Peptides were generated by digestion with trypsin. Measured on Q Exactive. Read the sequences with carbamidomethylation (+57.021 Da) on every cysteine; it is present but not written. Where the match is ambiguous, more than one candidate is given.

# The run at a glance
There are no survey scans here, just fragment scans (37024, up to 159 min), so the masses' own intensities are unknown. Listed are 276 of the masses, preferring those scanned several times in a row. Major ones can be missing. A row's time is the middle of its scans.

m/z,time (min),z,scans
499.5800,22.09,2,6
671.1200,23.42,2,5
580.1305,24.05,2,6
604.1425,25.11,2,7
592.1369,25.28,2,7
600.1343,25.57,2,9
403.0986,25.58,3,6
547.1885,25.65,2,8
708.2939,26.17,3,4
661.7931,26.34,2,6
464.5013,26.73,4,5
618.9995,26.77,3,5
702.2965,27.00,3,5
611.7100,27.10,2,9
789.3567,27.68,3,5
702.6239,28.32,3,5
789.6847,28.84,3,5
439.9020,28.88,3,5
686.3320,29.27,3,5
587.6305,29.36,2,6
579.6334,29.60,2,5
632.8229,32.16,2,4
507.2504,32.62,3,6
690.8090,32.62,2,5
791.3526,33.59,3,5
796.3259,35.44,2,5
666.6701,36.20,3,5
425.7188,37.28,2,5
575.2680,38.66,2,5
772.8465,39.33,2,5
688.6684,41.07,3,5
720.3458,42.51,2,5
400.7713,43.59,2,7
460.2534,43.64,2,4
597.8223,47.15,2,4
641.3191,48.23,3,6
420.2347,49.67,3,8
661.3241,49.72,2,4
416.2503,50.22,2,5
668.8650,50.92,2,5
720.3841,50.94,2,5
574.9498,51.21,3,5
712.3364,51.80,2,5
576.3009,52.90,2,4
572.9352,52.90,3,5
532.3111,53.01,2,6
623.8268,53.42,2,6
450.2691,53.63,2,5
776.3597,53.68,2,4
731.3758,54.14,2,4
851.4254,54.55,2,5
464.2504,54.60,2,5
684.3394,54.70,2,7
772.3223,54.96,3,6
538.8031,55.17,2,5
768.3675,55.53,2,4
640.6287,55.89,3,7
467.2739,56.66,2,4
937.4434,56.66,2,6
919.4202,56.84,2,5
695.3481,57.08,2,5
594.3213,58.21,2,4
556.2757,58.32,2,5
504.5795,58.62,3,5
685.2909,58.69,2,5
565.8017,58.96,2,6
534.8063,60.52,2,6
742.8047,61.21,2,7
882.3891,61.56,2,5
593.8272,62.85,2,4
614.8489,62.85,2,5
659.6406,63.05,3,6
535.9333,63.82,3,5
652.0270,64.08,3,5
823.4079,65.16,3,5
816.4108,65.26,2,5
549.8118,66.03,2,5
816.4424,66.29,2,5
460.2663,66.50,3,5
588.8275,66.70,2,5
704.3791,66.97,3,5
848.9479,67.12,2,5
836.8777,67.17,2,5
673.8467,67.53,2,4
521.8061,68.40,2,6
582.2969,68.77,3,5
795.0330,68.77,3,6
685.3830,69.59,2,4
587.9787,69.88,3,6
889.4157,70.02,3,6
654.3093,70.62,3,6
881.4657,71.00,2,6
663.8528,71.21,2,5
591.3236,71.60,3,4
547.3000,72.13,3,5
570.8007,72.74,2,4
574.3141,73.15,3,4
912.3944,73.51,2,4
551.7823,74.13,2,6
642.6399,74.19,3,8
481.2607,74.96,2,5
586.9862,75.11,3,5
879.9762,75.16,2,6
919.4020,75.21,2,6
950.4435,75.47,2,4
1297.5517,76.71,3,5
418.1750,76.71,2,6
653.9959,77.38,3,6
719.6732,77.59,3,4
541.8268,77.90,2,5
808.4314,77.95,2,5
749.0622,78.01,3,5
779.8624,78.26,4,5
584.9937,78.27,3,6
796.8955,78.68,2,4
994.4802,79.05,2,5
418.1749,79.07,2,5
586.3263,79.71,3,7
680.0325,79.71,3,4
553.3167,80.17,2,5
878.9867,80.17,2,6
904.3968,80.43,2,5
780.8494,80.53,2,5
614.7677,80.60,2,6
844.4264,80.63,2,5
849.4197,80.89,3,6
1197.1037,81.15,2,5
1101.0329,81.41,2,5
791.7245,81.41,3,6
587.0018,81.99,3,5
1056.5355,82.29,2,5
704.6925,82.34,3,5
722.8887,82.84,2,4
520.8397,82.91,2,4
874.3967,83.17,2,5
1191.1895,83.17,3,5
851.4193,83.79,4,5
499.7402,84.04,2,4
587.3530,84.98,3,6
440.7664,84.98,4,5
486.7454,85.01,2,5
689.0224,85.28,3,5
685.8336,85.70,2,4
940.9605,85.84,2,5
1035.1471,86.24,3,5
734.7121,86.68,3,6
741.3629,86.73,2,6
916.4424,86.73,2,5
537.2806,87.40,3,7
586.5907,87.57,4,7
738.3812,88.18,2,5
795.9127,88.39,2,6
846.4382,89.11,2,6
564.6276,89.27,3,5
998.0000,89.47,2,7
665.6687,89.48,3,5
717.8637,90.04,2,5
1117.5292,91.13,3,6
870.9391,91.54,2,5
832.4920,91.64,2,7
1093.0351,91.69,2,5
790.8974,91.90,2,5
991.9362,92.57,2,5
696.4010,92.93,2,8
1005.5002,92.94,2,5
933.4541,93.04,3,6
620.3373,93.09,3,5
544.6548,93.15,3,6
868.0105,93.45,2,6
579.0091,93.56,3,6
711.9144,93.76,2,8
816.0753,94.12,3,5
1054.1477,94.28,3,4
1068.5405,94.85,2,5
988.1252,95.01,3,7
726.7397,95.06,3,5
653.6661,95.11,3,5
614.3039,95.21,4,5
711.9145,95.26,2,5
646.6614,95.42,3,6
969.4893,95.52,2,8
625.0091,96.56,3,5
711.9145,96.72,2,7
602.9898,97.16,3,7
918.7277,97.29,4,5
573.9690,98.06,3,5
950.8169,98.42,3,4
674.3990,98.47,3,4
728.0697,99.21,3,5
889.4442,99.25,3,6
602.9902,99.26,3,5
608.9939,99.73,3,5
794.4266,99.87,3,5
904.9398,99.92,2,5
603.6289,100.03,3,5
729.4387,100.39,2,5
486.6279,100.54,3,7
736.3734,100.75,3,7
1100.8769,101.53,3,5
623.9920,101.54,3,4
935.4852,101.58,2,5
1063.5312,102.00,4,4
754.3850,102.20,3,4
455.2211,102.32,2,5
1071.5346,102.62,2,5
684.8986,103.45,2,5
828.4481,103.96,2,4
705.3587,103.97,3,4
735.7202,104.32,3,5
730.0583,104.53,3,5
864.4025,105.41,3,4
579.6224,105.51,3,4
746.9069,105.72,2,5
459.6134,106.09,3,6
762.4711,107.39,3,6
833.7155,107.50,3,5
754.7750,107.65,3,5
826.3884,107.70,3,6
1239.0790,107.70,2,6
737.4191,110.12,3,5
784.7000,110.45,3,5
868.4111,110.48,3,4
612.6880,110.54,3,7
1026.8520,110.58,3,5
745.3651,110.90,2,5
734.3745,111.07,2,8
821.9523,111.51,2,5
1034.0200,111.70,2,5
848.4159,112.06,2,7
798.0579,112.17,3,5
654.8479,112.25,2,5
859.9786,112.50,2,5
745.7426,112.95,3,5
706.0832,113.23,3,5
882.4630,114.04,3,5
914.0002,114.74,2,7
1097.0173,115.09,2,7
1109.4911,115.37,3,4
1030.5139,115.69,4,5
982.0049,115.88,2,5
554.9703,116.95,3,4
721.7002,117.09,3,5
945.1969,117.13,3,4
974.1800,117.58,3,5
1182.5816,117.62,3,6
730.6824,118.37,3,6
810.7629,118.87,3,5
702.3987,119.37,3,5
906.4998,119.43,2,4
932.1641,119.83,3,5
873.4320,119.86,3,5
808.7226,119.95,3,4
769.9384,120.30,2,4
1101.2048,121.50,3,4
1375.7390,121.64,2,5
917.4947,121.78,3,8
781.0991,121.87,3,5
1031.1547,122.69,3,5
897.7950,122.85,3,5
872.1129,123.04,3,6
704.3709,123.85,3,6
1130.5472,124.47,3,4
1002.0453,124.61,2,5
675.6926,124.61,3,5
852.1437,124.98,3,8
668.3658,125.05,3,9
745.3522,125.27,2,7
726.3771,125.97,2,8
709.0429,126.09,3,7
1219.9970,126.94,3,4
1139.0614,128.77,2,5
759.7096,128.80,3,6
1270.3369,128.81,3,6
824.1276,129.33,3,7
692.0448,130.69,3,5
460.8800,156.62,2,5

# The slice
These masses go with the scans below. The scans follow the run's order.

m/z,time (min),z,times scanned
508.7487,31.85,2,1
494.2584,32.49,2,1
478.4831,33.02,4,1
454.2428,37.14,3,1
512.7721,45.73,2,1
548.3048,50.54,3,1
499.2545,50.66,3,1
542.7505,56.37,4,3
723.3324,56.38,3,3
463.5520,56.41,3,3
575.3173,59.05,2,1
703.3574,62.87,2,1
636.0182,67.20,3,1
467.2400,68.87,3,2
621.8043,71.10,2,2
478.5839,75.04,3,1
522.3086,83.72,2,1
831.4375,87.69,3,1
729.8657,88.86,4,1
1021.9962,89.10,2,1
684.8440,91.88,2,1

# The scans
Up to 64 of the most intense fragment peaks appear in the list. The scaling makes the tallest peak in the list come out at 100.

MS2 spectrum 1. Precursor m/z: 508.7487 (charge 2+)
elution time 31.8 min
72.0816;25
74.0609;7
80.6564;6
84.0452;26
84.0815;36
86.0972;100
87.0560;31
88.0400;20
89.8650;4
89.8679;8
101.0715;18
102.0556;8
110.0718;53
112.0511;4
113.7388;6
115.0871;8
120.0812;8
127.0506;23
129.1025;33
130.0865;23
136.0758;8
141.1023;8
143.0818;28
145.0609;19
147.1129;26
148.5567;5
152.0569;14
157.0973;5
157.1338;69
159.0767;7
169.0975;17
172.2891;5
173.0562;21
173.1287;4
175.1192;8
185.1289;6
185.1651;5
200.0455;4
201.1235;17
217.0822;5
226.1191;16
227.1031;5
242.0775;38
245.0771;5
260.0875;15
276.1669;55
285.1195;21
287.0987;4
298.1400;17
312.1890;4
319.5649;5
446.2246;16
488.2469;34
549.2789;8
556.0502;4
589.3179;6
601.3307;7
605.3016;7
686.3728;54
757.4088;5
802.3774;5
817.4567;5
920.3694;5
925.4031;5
Peaks accounted for:
ion	m/z
imm(E-H2O)	84.0452
imm(K-NH3)	84.0815
imm(L/I)	86.0972
imm(D)	88.0400
imm(E)	102.0556
y1-H2O+	129.1025
y1-NH3+	130.0865
a2+	145.0609
y1+	147.1129
b2+	173.0562
b3-H2O+	242.0775
b3+	260.0875
int. PAE	298.1400
y5+	589.3179
y6+	686.3728
y7+	757.4088
Candidates:
1. GDSAPAELEK, probability 0.85
2. something unlisted, probability 0.15

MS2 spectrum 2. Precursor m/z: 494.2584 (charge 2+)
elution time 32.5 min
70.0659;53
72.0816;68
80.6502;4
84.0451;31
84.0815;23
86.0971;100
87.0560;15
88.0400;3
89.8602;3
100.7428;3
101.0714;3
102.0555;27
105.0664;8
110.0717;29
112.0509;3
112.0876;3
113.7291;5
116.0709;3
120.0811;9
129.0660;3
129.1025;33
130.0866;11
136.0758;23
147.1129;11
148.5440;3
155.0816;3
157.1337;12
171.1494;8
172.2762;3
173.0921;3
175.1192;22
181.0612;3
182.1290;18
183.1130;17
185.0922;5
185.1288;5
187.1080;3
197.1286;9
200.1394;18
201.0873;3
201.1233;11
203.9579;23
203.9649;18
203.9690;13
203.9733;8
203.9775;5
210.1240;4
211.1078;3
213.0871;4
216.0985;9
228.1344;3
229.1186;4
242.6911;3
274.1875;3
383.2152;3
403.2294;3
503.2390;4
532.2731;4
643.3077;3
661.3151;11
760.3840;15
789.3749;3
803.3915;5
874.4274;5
Peaks accounted for:
ion	m/z
imm(V)	72.0816
imm(E-H2O)	84.0451
a1+	101.0714
imm(E)	102.0555
imm(R-NH3)	112.0876
y1+	175.1192
a2+	200.1394
b2-H2O+	210.1240
b2-NH3+	211.1078
b2+	228.1344
y3+	403.2294
y4+	532.2731
y5-H2O+	643.3077
y5+	661.3151
y6+	760.3840
Candidates:
1. QVVEEVER, probability 0.85
2. something unlisted, probability 0.15

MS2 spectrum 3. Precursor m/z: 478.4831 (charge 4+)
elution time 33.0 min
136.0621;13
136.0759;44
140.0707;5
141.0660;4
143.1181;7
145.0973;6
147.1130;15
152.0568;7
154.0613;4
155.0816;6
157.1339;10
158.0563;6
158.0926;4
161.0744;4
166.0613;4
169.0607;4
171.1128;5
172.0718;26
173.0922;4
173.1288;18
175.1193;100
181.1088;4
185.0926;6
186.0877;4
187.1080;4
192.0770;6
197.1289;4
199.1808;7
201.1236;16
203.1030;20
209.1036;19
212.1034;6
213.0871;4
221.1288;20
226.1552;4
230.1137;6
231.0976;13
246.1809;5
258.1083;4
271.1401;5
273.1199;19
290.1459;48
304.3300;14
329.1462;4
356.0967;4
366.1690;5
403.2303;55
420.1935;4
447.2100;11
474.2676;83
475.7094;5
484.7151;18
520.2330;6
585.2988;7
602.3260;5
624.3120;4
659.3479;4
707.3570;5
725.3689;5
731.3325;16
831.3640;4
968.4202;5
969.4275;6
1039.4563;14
Peaks accounted for:
ion	m/z
imm(Y)	136.0759
int. AV-CO	143.1181
y1-NH3+	158.0926
int. AV	171.1128
int. NG	172.0718
y1+	175.1193
a2+	181.1088
int. GQ	186.0877
b2+	209.1036
int. TQ-H2O	212.1034
int. TQ	230.1137
int. QE	258.1083
int. VNG	271.1401
y2-NH3+	273.1199
y2+	290.1459
int. QEA	329.1462
y3+	403.2303
b7++	420.1935
b4+	447.2100
y4+	474.2676
b8-H2O++	475.7094
b8++	484.7151
b9++	520.2330
y5-NH3+	585.2988
y5+	602.3260
y6+	659.3479
b8+	968.4202
b9+	1039.4563
Candidates:
1. AHTHYTQEAVNGQAIDR, probability 0.99

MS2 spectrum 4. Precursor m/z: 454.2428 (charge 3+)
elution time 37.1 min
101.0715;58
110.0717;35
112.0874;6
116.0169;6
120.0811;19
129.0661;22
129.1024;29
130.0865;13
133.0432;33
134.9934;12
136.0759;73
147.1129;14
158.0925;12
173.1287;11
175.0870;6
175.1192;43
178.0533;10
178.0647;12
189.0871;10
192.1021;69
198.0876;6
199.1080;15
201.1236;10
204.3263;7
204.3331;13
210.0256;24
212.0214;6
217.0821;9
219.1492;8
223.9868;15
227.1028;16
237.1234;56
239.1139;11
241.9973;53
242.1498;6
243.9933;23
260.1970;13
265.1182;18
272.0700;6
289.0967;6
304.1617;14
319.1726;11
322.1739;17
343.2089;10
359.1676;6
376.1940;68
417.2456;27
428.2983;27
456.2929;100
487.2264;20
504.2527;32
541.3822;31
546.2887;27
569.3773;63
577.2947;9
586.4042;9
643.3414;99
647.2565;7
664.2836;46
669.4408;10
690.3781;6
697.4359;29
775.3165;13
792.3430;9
Peaks accounted for:
ion	m/z
imm(Q)	101.0715
imm(R-NH3)	112.0874
b2-NH3++	120.0811
imm(C(cam))	133.0432
y1-NH3+	158.0925
y1+	175.1192
y3+	319.1726
b3+	343.2089
y4-NH3+	359.1676
y4+	376.1940
a4+	428.2983
b4+	456.2929
y5-NH3+	487.2264
y5+	504.2527
a5+	541.3822
b5+	569.3773
y6-NH3+	647.2565
y6+	664.2836
a6+	669.4408
b6+	697.4359
y7-NH3+	775.3165
y7+	792.3430
Candidates:
1. RVSLLQCQGGSR, probability 0.99

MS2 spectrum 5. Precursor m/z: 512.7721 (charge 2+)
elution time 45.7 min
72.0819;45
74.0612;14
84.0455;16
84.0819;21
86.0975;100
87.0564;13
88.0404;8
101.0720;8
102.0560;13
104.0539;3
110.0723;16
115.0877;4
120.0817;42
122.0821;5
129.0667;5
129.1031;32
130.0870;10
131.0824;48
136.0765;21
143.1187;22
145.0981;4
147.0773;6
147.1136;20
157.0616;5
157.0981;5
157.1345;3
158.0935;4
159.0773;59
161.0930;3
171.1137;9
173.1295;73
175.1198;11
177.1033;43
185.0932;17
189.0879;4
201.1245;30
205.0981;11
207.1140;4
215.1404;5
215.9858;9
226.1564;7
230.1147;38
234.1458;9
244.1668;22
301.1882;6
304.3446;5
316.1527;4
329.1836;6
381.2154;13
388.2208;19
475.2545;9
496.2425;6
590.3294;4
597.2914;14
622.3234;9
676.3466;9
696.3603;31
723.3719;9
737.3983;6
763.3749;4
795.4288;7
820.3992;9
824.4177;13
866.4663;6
Peaks accounted for:
ion	m/z
imm(V)	72.0819
imm(T)	74.0612
imm(K-NH3)	84.0819
imm(D)	88.0404
imm(F)	120.0817
y1-H2O+	129.1031
y1-NH3+	130.0870
a2+	131.0824
y1+	147.1136
b2+	159.0773
b3+	230.1147
y2+	234.1458
a4+	301.1882
int. VTD	316.1527
b4+	329.1836
y3+	381.2154
y4+	496.2425
y5+	597.2914
y6+	696.3603
y7+	795.4288
y8+	866.4663
Candidates:
1. SAAVVTDFSK, probability 0.99

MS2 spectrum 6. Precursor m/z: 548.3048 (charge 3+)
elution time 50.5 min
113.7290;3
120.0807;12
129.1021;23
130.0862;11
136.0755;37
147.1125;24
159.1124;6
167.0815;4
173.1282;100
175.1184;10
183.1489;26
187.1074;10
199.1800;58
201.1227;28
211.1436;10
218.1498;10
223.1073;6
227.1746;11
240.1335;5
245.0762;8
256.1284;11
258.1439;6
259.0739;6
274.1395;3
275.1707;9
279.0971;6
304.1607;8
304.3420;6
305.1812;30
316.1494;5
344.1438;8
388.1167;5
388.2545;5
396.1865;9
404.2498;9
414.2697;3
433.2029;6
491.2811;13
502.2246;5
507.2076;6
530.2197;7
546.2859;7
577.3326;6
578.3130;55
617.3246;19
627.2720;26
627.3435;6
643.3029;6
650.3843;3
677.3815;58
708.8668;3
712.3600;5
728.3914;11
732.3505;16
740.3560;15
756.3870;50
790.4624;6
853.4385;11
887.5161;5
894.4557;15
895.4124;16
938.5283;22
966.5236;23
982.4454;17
Peaks accounted for:
ion	m/z
y1-H2O+	129.1021
y1-NH3+	130.0862
y1+	147.1125
int. VS-CO	159.1124
int. PI-CO	183.1489
int. VS	187.1074
a2+	199.1800
y2-NH3+	201.1227
int. PI	211.1436
y2+	218.1498
b2+	227.1746
int. VSA-H2O	240.1335
int. VSS-H2O	256.1284
int. VSA	258.1439
int. VSS	274.1395
y3+	305.1812
y4+	404.2498
y5+	491.2811
int. DREE	530.2197
y6+	578.3130
b5+	627.3435
y7+	677.3815
y13++	708.8668
a6+	728.3914
b6+	756.3870
y8+	790.4624
b7+	853.4385
y9+	887.5161
a8+	938.5283
b8+	966.5236
Candidates:
1. LIDREEPIVSSVSAK, probability 0.99
Likely co-fragmented peptide: LSYDAIEER (2+, m/z 548.27): y1+ 175.1184, y2+ 304.1607, y3+ 433.2029, y4+ 546.2859, y5+ 617.3246, y6+ 732.3505, y7+ 895.4124, y8+ 982.4454

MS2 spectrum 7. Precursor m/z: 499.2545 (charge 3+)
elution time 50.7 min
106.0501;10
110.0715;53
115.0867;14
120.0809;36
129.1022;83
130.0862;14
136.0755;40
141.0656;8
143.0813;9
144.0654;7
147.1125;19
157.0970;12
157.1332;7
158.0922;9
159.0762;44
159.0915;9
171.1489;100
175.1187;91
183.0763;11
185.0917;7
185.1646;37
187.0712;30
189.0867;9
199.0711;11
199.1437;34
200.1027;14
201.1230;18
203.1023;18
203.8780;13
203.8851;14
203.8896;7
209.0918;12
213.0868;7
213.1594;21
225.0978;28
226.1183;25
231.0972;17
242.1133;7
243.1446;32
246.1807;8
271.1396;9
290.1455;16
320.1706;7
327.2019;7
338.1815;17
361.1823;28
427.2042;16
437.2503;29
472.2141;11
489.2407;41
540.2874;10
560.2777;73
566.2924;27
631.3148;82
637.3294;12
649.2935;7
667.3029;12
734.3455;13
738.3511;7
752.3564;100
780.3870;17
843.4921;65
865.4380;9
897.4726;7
Peaks accounted for:
ion	m/z
imm(H)	110.0715
int. AA-CO	115.0867
int. AA	143.0813
y1-NH3+	158.0922
int. AD-CO	159.0762
y1+	175.1187
int. LV-CO	185.1646
int. AD	187.0712
int. AQ	200.1027
int. SL	201.1230
int. LV	213.1594
b2+	225.0978
int. AAQ	271.1396
y2+	290.1455
b3-H2O+	320.1706
b3+	338.1815
y3+	361.1823
b4+	437.2503
y4-NH3+	472.2141
y4+	489.2407
y5+	560.2777
b5+	566.2924
y6+	631.3148
b6+	637.3294
b7-H2O+	734.3455
b7+	752.3564
b8+	865.4380
Candidates:
1. HSLVEADIAAQADR, probability 0.99

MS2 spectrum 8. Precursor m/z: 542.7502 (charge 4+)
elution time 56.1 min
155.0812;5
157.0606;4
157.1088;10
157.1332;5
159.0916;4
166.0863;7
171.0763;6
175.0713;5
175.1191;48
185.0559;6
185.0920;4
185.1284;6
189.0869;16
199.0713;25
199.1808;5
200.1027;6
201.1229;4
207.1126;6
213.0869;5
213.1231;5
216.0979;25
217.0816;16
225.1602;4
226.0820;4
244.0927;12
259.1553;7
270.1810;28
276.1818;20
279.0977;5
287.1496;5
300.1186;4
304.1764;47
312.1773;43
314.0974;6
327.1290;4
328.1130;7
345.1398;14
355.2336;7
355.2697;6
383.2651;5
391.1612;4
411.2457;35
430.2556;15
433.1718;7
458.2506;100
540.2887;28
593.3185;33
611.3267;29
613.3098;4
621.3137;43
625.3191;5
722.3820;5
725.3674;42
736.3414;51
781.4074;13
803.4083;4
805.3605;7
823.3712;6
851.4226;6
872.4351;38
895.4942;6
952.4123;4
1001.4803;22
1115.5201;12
Peaks accounted for:
ion	m/z
int. PG	155.0812
y1-H2O+	157.1088
y1+	175.1191
int. SE-CO	189.0869
int. SE-H2O	199.0713
int. TN	216.0979
int. SE	217.0816
int. NE-H2O	226.0820
int. NE	244.0927
a2+	276.1818
int. YD	279.0977
b2-NH3+	287.1496
b2+	304.1764
y2+	312.1773
int. ETN-H2O	327.1290
int. ETN	345.1398
int. NEF	391.1612
y3+	411.2457
a4+	430.2556
int. PGYD	433.1718
b4+	458.2506
y4+	540.2887
y5-H2O+	593.3185
y5+	611.3267
b5+	621.3137
y6+	725.3674
b6+	736.3414
b7-H2O+	805.3605
b7+	823.3712
y7+	872.4351
b8+	952.4123
y8+	1001.4803
y9+	1115.5201
Candidates:
1. RFPGYDSETNEFNAEVHR, probability 0.99

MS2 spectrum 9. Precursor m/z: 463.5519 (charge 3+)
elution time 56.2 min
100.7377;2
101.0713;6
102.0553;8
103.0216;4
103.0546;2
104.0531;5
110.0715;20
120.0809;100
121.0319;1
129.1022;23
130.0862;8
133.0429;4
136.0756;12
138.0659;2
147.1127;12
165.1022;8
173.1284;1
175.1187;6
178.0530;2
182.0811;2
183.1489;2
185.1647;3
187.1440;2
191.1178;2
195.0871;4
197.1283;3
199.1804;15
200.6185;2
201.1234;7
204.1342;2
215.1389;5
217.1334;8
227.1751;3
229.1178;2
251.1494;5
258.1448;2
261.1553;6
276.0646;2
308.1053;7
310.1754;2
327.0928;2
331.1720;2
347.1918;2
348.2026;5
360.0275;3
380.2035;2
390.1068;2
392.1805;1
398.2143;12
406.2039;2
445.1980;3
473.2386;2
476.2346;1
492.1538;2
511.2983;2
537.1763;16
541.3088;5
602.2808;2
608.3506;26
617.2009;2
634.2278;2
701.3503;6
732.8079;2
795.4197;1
Peaks accounted for:
ion	m/z
imm(H)	110.0715
imm(F)	120.0809
y1-H2O+	129.1022
y1-NH3+	130.0862
imm(C(cam))	133.0429
y1+	147.1127
int. HG	195.0871
y2+	204.1342
int. LH	251.1494
y3+	261.1553
int. CD	276.0646
b2+	308.1053
int. PLH	348.2026
y4-H2O+	380.2035
int. CDN	390.1068
y4+	398.2143
y5+	511.2983
b4+	537.1763
y6+	608.3506
b5-NH3+	617.2009
b5+	634.2278
Candidates:
1. FCDNPFPLHGGK, probability 0.99

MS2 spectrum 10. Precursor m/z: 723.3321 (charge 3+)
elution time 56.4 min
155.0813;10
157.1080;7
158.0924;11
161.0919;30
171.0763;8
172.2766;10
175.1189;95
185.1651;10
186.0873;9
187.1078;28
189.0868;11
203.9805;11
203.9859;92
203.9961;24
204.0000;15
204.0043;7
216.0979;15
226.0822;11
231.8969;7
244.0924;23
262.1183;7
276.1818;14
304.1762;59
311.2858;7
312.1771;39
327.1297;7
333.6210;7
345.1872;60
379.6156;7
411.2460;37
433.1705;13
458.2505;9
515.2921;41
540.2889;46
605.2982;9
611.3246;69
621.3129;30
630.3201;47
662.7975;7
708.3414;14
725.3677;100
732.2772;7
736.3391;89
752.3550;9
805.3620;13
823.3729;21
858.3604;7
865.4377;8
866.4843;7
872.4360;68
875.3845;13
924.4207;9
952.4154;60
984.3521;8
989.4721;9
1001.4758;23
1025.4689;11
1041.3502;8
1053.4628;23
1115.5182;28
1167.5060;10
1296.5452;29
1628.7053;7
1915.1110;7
The same neutral mass as scan 8, at another charge and at about the same time. The peaks in common include that scan's y2+, y3+, y4+, y5+, y6+, y7+, y8+ and y9+.
Peaks accounted for:
ion	m/z
int. PG	155.0813
y1-H2O+	157.1080
y1-NH3+	158.0924
y1+	175.1189
int. NA	186.0873
int. TN	216.0979
int. NE-H2O	226.0822
int. NE	244.0924
int. FN	262.1183
a2+	276.1818
b2+	304.1762
y2+	312.1771
y3+	411.2460
int. PGYD	433.1705
b4+	458.2505
y4+	540.2889
y5+	611.3246
b5+	621.3129
y6-NH3+	708.3414
y6+	725.3677
b6+	736.3391
b7-H2O+	805.3620
b7+	823.3729
y7+	872.4360
a8+	924.4207
b8+	952.4154
y8+	1001.4758
a9+	1025.4689
b9+	1053.4628
y9+	1115.5182
b10+	1167.5060
b11+	1296.5452
b14+	1628.7053
Candidates:
1. RFPGYDSETNEFNAEVHR, probability 0.99

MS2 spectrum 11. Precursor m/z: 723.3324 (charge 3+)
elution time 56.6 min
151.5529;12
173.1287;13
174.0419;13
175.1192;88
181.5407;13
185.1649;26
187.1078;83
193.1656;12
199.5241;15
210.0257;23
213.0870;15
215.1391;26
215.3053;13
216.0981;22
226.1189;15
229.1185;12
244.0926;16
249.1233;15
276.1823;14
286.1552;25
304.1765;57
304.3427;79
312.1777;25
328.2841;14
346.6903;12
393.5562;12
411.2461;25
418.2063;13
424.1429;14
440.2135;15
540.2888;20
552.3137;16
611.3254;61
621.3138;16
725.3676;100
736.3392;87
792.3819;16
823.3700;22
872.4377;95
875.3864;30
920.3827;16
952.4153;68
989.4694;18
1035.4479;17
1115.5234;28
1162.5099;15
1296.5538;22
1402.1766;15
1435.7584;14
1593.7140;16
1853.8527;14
The same precursor as scan 10 and at about the same time. Shared peaks include that scan's y1+, y2+, y3+, y4+, y5+, y6+, y7+ and y9+.
Peaks accounted for:
ion	m/z
y1+	175.1192
int. TN	216.0981
int. EV	229.1185
int. NE	244.0926
a2+	276.1823
b2+	304.1765
y2+	312.1777
y3+	411.2461
y4+	540.2888
y5+	611.3254
b5+	621.3138
y6+	725.3676
b6+	736.3392
b7+	823.3700
y7+	872.4377
b8+	952.4153
b9-H2O+	1035.4479
y9+	1115.5234
b11+	1296.5538
Candidates:
1. RFPGYDSETNEFNAEVHR, probability 0.99

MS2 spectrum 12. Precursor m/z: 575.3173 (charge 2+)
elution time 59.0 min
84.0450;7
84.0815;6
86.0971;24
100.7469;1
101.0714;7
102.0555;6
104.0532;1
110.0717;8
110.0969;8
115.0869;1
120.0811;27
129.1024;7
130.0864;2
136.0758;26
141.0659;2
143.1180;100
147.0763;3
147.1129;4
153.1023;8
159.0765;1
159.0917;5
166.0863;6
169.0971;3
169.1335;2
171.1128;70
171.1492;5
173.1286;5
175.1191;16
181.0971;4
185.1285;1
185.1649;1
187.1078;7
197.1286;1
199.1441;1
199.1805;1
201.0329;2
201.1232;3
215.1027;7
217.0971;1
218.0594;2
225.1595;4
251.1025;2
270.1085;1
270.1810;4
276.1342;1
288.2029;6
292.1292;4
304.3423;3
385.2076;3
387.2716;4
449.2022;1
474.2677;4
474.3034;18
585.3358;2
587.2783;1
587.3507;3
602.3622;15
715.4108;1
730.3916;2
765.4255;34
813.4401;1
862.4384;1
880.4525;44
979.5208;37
Peaks accounted for:
ion	m/z
imm(Q-NH3)	84.0450
imm(L/I)	86.0971
imm(Q)	101.0714
imm(Y)	136.0758
a2+	143.1180
b2-H2O+	153.1023
int. SV-H2O	169.0971
b2+	171.1128
int. VV-CO	171.1492
y1+	175.1191
int. SV	187.1078
int. VV	199.1441
int. VD	215.1027
b3+	270.1810
y2+	288.2029
int. YQ	292.1292
b4+	385.2076
y3+	387.2716
y4+	474.3034
y5-NH3+	585.3358
y5+	602.3622
y6+	765.4255
b8+	862.4384
y7+	880.4525
y8+	979.5208
Candidates:
1. AVVDYQSVIR, probability 0.99

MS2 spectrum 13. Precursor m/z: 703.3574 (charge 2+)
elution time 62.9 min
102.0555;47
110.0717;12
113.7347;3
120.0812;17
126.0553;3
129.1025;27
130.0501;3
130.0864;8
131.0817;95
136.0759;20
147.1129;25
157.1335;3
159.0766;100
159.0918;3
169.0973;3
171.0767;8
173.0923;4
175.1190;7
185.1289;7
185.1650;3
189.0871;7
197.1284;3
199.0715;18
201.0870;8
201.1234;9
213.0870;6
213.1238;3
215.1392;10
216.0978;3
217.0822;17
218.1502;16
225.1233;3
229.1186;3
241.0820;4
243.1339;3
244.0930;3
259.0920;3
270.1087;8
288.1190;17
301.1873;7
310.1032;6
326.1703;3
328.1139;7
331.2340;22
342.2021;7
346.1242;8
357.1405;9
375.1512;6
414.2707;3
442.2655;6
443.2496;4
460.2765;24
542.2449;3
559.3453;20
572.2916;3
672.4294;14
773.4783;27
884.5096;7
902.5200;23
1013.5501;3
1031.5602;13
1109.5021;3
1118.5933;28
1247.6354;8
Peaks accounted for:
ion	m/z
imm(E)	102.0555
y1-H2O+	129.1025
y1-NH3+	130.0864
a2+	131.0817
y1+	147.1129
int. LA-CO	157.1335
b2+	159.0766
int. AE-CO	173.0923
int. LA	185.1289
int. ES-CO	189.0871
int. TL-H2O	197.1284
int. ES-H2O	199.0715
int. AE	201.0870
y2-NH3+	201.1234
int. TL	215.1392
int. ES	217.0822
y2+	218.1502
int. EL-H2O	225.1233
int. VE	229.1186
int. EE-H2O	241.0820
int. EL	243.1339
int. EE	259.0920
b3-H2O+	270.1087
b3+	288.1190
int. ESE-H2O	328.1139
y3+	331.2340
int. LVE	342.2021
int. ESE	346.1242
b4-H2O+	357.1405
b4+	375.1512
y4-H2O+	442.2655
y4-NH3+	443.2496
y4+	460.2765
y5+	559.3453
y6+	672.4294
y7+	773.4783
y8-H2O+	884.5096
y8+	902.5200
y9-H2O+	1013.5501
y9+	1031.5602
y10+	1118.5933
y11+	1247.6354
Candidates:
1. SAESEETLVELAK, probability 0.99

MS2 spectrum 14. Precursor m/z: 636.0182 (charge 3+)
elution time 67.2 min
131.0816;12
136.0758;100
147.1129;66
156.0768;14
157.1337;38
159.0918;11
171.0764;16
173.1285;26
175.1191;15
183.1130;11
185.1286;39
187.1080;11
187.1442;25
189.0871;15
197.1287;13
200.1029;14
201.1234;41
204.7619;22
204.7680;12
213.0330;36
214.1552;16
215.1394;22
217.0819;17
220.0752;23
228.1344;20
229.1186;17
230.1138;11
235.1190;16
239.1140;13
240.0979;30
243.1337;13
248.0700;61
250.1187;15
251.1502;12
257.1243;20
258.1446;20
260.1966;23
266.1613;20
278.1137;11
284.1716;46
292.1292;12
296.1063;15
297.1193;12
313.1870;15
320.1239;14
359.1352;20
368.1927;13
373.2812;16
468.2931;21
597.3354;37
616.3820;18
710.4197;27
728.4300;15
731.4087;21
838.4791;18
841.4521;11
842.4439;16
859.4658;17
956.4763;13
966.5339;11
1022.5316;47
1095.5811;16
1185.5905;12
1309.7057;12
Peaks accounted for:
ion	m/z
y1+	147.1129
a2+	157.1337
b2+	185.1286
int. GVT	258.1446
y2-H2O+	266.1613
y2+	284.1716
b3+	313.1870
y4+	468.2931
b6+	597.3354
y6+	710.4197
y7+	838.4791
y8+	966.5339
y9+	1095.5811
b12+	1309.7057
Candidates:
1. LAQQGVTLEQQIEAIHK, probability 0.99

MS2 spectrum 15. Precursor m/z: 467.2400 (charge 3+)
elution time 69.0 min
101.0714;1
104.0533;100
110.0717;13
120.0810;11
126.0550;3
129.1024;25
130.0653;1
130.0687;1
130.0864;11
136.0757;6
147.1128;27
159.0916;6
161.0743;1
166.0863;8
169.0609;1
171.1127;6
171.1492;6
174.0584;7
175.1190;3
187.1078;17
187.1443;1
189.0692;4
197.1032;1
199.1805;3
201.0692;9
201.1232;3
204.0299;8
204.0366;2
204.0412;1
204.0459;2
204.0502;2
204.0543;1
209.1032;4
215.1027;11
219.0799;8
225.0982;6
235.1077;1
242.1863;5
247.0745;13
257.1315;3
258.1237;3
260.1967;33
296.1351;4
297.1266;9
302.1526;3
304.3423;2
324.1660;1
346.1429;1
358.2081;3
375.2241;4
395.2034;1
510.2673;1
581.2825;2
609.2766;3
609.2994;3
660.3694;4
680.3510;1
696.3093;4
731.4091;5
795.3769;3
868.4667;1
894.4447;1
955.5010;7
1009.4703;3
Peaks accounted for:
ion	m/z
imm(M)	104.0533
imm(H)	110.0717
y1-H2O+	129.1024
y1-NH3+	130.0864
y1+	147.1128
imm(W)	159.0916
int. VS	187.1078
int. SH-CO	197.1032
int. HA	209.1032
int. DV	215.1027
a2+	219.0799
int. SH	225.0982
y2-H2O+	242.1863
b2+	247.0745
int. AW	258.1237
y2+	260.1967
int. SHA	296.1351
int. VSH	324.1660
b3+	346.1429
y3+	375.2241
int. VSHA	395.2034
y5+	660.3694
y6+	731.4091
y7+	868.4667
y8+	955.5010
Candidates:
1. MDVVSHAWVDLK, probability 0.99

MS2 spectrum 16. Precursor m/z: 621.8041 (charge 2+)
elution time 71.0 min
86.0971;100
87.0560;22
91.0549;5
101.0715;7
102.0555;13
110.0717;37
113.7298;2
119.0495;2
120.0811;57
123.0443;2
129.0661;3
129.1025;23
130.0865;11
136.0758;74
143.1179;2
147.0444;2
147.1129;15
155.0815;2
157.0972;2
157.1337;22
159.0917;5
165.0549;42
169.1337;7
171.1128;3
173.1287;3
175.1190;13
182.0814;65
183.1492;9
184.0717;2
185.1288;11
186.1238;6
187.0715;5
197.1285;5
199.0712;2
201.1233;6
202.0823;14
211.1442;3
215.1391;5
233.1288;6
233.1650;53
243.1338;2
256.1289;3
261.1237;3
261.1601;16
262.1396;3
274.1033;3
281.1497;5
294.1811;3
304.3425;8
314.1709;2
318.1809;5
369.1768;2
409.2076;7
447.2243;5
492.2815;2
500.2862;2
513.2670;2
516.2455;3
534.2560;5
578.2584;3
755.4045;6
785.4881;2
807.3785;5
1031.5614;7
Peaks accounted for:
ion	m/z
imm(L/I)	86.0971
imm(N)	87.0560
imm(E)	102.0555
imm(F)	120.0811
imm(Y)	136.0758
int. IG-CO	143.1179
int. IG	171.1128
int. SL-CO	173.1287
y1+	182.0814
int. NS-H2O	184.0717
int. GE	187.0715
int. SL	201.1233
int. NS	202.0823
a2+	233.1650
b2+	261.1601
int. GES	274.1033
y2+	281.1497
b3+	318.1809
b4+	447.2243
b5-H2O+	516.2455
b5+	534.2560
y5-H2O+	578.2584
Candidates:
1. FIGESLNSNVY, probability 0.99

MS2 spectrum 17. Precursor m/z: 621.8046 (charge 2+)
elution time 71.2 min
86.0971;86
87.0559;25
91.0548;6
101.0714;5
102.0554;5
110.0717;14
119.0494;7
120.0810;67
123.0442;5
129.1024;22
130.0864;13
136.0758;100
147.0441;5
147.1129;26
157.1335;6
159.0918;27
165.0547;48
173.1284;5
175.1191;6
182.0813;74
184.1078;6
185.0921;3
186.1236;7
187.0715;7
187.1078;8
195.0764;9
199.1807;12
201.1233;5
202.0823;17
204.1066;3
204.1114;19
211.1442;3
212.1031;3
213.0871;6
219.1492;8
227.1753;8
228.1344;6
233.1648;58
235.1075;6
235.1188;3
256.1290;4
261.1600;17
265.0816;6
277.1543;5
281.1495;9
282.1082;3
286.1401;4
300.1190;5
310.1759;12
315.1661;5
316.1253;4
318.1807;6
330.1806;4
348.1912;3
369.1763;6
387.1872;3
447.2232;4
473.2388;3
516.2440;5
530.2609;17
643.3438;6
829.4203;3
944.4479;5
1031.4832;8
Same precursor as scan 16 and at about the same time. The peaks in common include that scan's b2+, b3+, b4+, y1+ and y2+.
Peaks accounted for:
ion	m/z
imm(L/I)	86.0971
imm(N)	87.0559
imm(E)	102.0554
imm(F)	120.0810
imm(Y)	136.0758
int. SL-CO	173.1284
y1+	182.0813
int. GE	187.0715
int. SL	201.1233
int. NS	202.0823
int. LN	228.1344
a2+	233.1648
b2+	261.1600
y2+	281.1495
int. SLN	315.1661
int. NSN	316.1253
b3+	318.1807
int. IGES	387.1872
b4+	447.2232
b5-H2O+	516.2440
b9-H2O+	944.4479
Candidates:
1. FIGESLNSNVY, probability 0.99

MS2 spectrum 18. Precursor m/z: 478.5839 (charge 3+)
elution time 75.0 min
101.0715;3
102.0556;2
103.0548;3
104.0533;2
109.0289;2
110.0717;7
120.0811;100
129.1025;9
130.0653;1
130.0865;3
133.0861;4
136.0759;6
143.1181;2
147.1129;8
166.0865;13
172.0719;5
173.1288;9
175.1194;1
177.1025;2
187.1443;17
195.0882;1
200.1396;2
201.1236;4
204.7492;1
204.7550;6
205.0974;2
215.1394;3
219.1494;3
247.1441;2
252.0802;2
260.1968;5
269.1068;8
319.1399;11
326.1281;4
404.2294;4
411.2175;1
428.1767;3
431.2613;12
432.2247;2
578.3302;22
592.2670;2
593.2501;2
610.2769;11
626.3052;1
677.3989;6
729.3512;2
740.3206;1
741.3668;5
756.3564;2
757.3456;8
Peaks accounted for:
ion	m/z
imm(M)	104.0533
imm(H)	110.0717
imm(F)	120.0811
y1-H2O+	129.1025
y1-NH3+	130.0865
y1+	147.1129
int. NG	172.0719
int. GF-CO	177.1025
int. HG	195.0882
int. GF	205.0974
int. FV-CO	219.1494
int. FV	247.1441
y2+	260.1968
b2+	269.1068
int. NGF	319.1399
b3+	326.1281
y4+	431.2613
int. INGF	432.2247
y5+	578.3302
b6-H2O+	592.2670
b6-NH3+	593.2501
b6+	610.2769
y6+	677.3989
a7+	729.3512
b7-NH3+	740.3206
b7+	757.3456
Candidates:
1. MHGINGFVFGNLK, probability 0.99

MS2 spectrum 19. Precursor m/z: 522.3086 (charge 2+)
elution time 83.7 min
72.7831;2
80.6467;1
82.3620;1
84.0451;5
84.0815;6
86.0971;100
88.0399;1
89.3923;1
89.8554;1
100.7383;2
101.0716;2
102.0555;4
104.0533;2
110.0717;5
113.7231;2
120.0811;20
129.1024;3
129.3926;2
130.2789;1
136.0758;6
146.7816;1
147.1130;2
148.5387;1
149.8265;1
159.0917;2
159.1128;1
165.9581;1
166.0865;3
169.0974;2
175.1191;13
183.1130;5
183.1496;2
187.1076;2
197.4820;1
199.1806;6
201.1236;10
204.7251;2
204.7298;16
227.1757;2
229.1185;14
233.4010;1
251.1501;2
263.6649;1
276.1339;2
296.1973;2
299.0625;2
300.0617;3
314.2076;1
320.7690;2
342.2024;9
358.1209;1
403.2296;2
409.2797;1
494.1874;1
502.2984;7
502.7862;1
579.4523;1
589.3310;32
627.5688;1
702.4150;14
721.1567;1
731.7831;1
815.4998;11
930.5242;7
Peaks accounted for:
ion	m/z
imm(L/I)	86.0971
imm(D)	88.0399
int. SV-CO	159.1128
int. SV-H2O	169.0974
y1+	175.1191
int. SV	187.1076
int. LL-CO	199.1806
a2+	201.1236
int. LL	227.1757
b2+	229.1185
a3+	314.2076
b3+	342.2024
y3+	403.2296
y4+	502.2984
y5+	589.3310
y6+	702.4150
y7+	815.4998
y8+	930.5242
Candidates:
1. LDLLSVVQ(deam)R, probability 0.98

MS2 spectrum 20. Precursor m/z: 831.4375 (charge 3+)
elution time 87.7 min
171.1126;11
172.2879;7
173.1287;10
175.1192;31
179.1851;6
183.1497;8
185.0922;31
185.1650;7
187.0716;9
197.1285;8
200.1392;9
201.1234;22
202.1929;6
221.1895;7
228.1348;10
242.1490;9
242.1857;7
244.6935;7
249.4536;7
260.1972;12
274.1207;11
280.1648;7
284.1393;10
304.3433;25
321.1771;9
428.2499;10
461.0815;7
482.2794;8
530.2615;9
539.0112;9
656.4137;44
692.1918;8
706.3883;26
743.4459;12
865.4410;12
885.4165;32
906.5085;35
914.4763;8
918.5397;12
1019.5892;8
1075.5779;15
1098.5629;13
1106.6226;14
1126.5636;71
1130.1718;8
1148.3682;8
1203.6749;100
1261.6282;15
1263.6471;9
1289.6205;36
Peaks accounted for:
ion	m/z
int. LG	171.1126
int. SI-CO	173.1287
int. PS	185.0922
int. GE	187.0716
int. LN-CO	200.1392
int. SI	201.1234
int. LN	228.1348
int. LGA	242.1490
y2-H2O+	242.1857
y2+	260.1972
b3-NH3+	284.1393
y5+	656.4137
y6+	743.4459
b8+	885.4165
y7+	906.5085
y8+	1019.5892
a11+	1098.5629
y9+	1106.6226
b11+	1126.5636
y10+	1203.6749
a12+	1261.6282
b12+	1289.6205
Candidates:
1. SRGELNNNLGAYPSIYSPWIIK, probability 0.90

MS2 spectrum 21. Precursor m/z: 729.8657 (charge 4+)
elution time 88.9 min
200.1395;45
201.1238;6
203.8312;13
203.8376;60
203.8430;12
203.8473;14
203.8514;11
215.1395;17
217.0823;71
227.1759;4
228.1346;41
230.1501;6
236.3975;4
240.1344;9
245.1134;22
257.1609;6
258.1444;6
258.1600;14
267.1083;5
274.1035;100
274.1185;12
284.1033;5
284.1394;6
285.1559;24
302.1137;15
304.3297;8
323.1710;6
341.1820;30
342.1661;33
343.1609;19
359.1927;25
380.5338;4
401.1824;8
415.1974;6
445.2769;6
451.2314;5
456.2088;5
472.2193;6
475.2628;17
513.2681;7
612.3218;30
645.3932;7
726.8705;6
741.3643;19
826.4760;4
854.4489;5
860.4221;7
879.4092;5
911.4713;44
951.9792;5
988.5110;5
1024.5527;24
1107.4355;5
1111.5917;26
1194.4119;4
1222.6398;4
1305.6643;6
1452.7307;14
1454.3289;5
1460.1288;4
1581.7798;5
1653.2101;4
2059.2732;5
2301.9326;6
Peaks accounted for:
ion	m/z
b2+	217.0823
int. SLG-H2O	240.1344
y2-NH3+	257.1609
int. SLG	258.1444
b3+	274.1035
int. GIN	285.1559
int. NLD	343.1609
int. DWV	401.1824
int. LDW	415.1974
int. ALHE	451.2314
int. DWVA	472.2193
y4+	475.2628
y5+	612.3218
y13++	726.8705
y6+	741.3643
y7+	854.4489
y8+	911.4713
y17++	951.9792
y9+	1024.5527
y10+	1111.5917
y12+	1305.6643
y13+	1452.7307
y14+	1581.7798
Candidates:
1. TDGINLDWVALHEFGHSLGLEHSNVR, probability 0.99

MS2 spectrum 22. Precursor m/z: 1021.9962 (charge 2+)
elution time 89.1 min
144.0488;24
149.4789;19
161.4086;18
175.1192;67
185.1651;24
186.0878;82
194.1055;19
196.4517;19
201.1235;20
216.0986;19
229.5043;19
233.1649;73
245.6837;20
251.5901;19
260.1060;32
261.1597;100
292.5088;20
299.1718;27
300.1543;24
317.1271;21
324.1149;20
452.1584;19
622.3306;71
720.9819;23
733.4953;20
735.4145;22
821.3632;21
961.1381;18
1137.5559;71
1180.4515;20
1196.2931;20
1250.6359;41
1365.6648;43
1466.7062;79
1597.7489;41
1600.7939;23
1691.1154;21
Peaks accounted for:
ion	m/z
y1+	175.1192
int. GQ	186.0878
a2+	233.1649
int. QM	260.1060
b2+	261.1597
int. LGQ	299.1718
int. GQM	317.1271
y5+	622.3306
y6+	735.4145
y10+	1137.5559
y11+	1250.6359
y12+	1365.6648
y13+	1466.7062
y14+	1597.7489
Candidates:
1. FLGQMTDLDSEAIFQTAR, probability 0.99

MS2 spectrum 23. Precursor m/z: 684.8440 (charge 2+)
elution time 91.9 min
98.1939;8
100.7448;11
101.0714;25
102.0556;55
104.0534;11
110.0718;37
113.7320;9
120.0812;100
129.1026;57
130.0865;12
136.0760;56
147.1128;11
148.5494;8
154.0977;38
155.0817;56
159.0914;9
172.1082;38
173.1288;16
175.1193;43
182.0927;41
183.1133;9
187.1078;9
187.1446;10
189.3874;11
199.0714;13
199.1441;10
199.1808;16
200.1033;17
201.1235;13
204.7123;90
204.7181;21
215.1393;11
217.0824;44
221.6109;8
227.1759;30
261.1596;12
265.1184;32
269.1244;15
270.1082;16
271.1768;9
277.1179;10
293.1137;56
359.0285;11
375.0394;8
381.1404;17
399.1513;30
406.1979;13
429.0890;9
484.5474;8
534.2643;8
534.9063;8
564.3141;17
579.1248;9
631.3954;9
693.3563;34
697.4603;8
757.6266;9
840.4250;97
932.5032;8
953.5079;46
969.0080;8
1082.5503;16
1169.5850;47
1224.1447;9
Peaks accounted for:
ion	m/z
a1+	101.0714
imm(E)	102.0556
imm(F)	120.0812
a2+	172.1082
y1+	175.1193
b2-H2O+	182.0927
b2+	200.1033
b3-H2O+	269.1244
b3-NH3+	270.1082
y2-NH3+	271.1768
b4-NH3+	399.1513
y4+	564.3141
y5+	693.3563
y6+	840.4250
y7+	953.5079
y8+	1082.5503
y9+	1169.5850
Candidates:
1. QASELFEEFLR, probability 0.99

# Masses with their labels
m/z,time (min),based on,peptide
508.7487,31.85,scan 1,GDSAPAELEK
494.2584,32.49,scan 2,QVVEEVER
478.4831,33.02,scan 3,AHTHYTQEAVNGQAIDR
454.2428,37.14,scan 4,RVSLLQCQGGSR
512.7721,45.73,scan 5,SAAVVTDFSK
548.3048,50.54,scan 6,LIDREEPIVSSVSAK
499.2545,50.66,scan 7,HSLVEADIAAQADR
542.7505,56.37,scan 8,RFPGYDSETNEFNAEVHR
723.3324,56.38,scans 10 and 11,RFPGYDSETNEFNAEVHR
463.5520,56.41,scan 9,FCDNPFPLHGGK
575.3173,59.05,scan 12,AVVDYQSVIR
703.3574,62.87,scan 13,SAESEETLVELAK
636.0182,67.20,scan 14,LAQQGVTLEQQIEAIHK
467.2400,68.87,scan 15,MDVVSHAWVDLK
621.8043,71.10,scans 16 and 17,FIGESLNSNVY
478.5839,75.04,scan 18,MHGINGFVFGNLK
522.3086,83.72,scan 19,LDLLSVVQ(deam)R
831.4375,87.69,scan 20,SRGELNNNLGAYPSIYSPWIIK
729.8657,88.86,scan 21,TDGINLDWVALHEFGHSLGLEHSNVR
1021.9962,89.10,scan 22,FLGQMTDLDSEAIFQTAR
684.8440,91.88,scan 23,QASELFEEFLR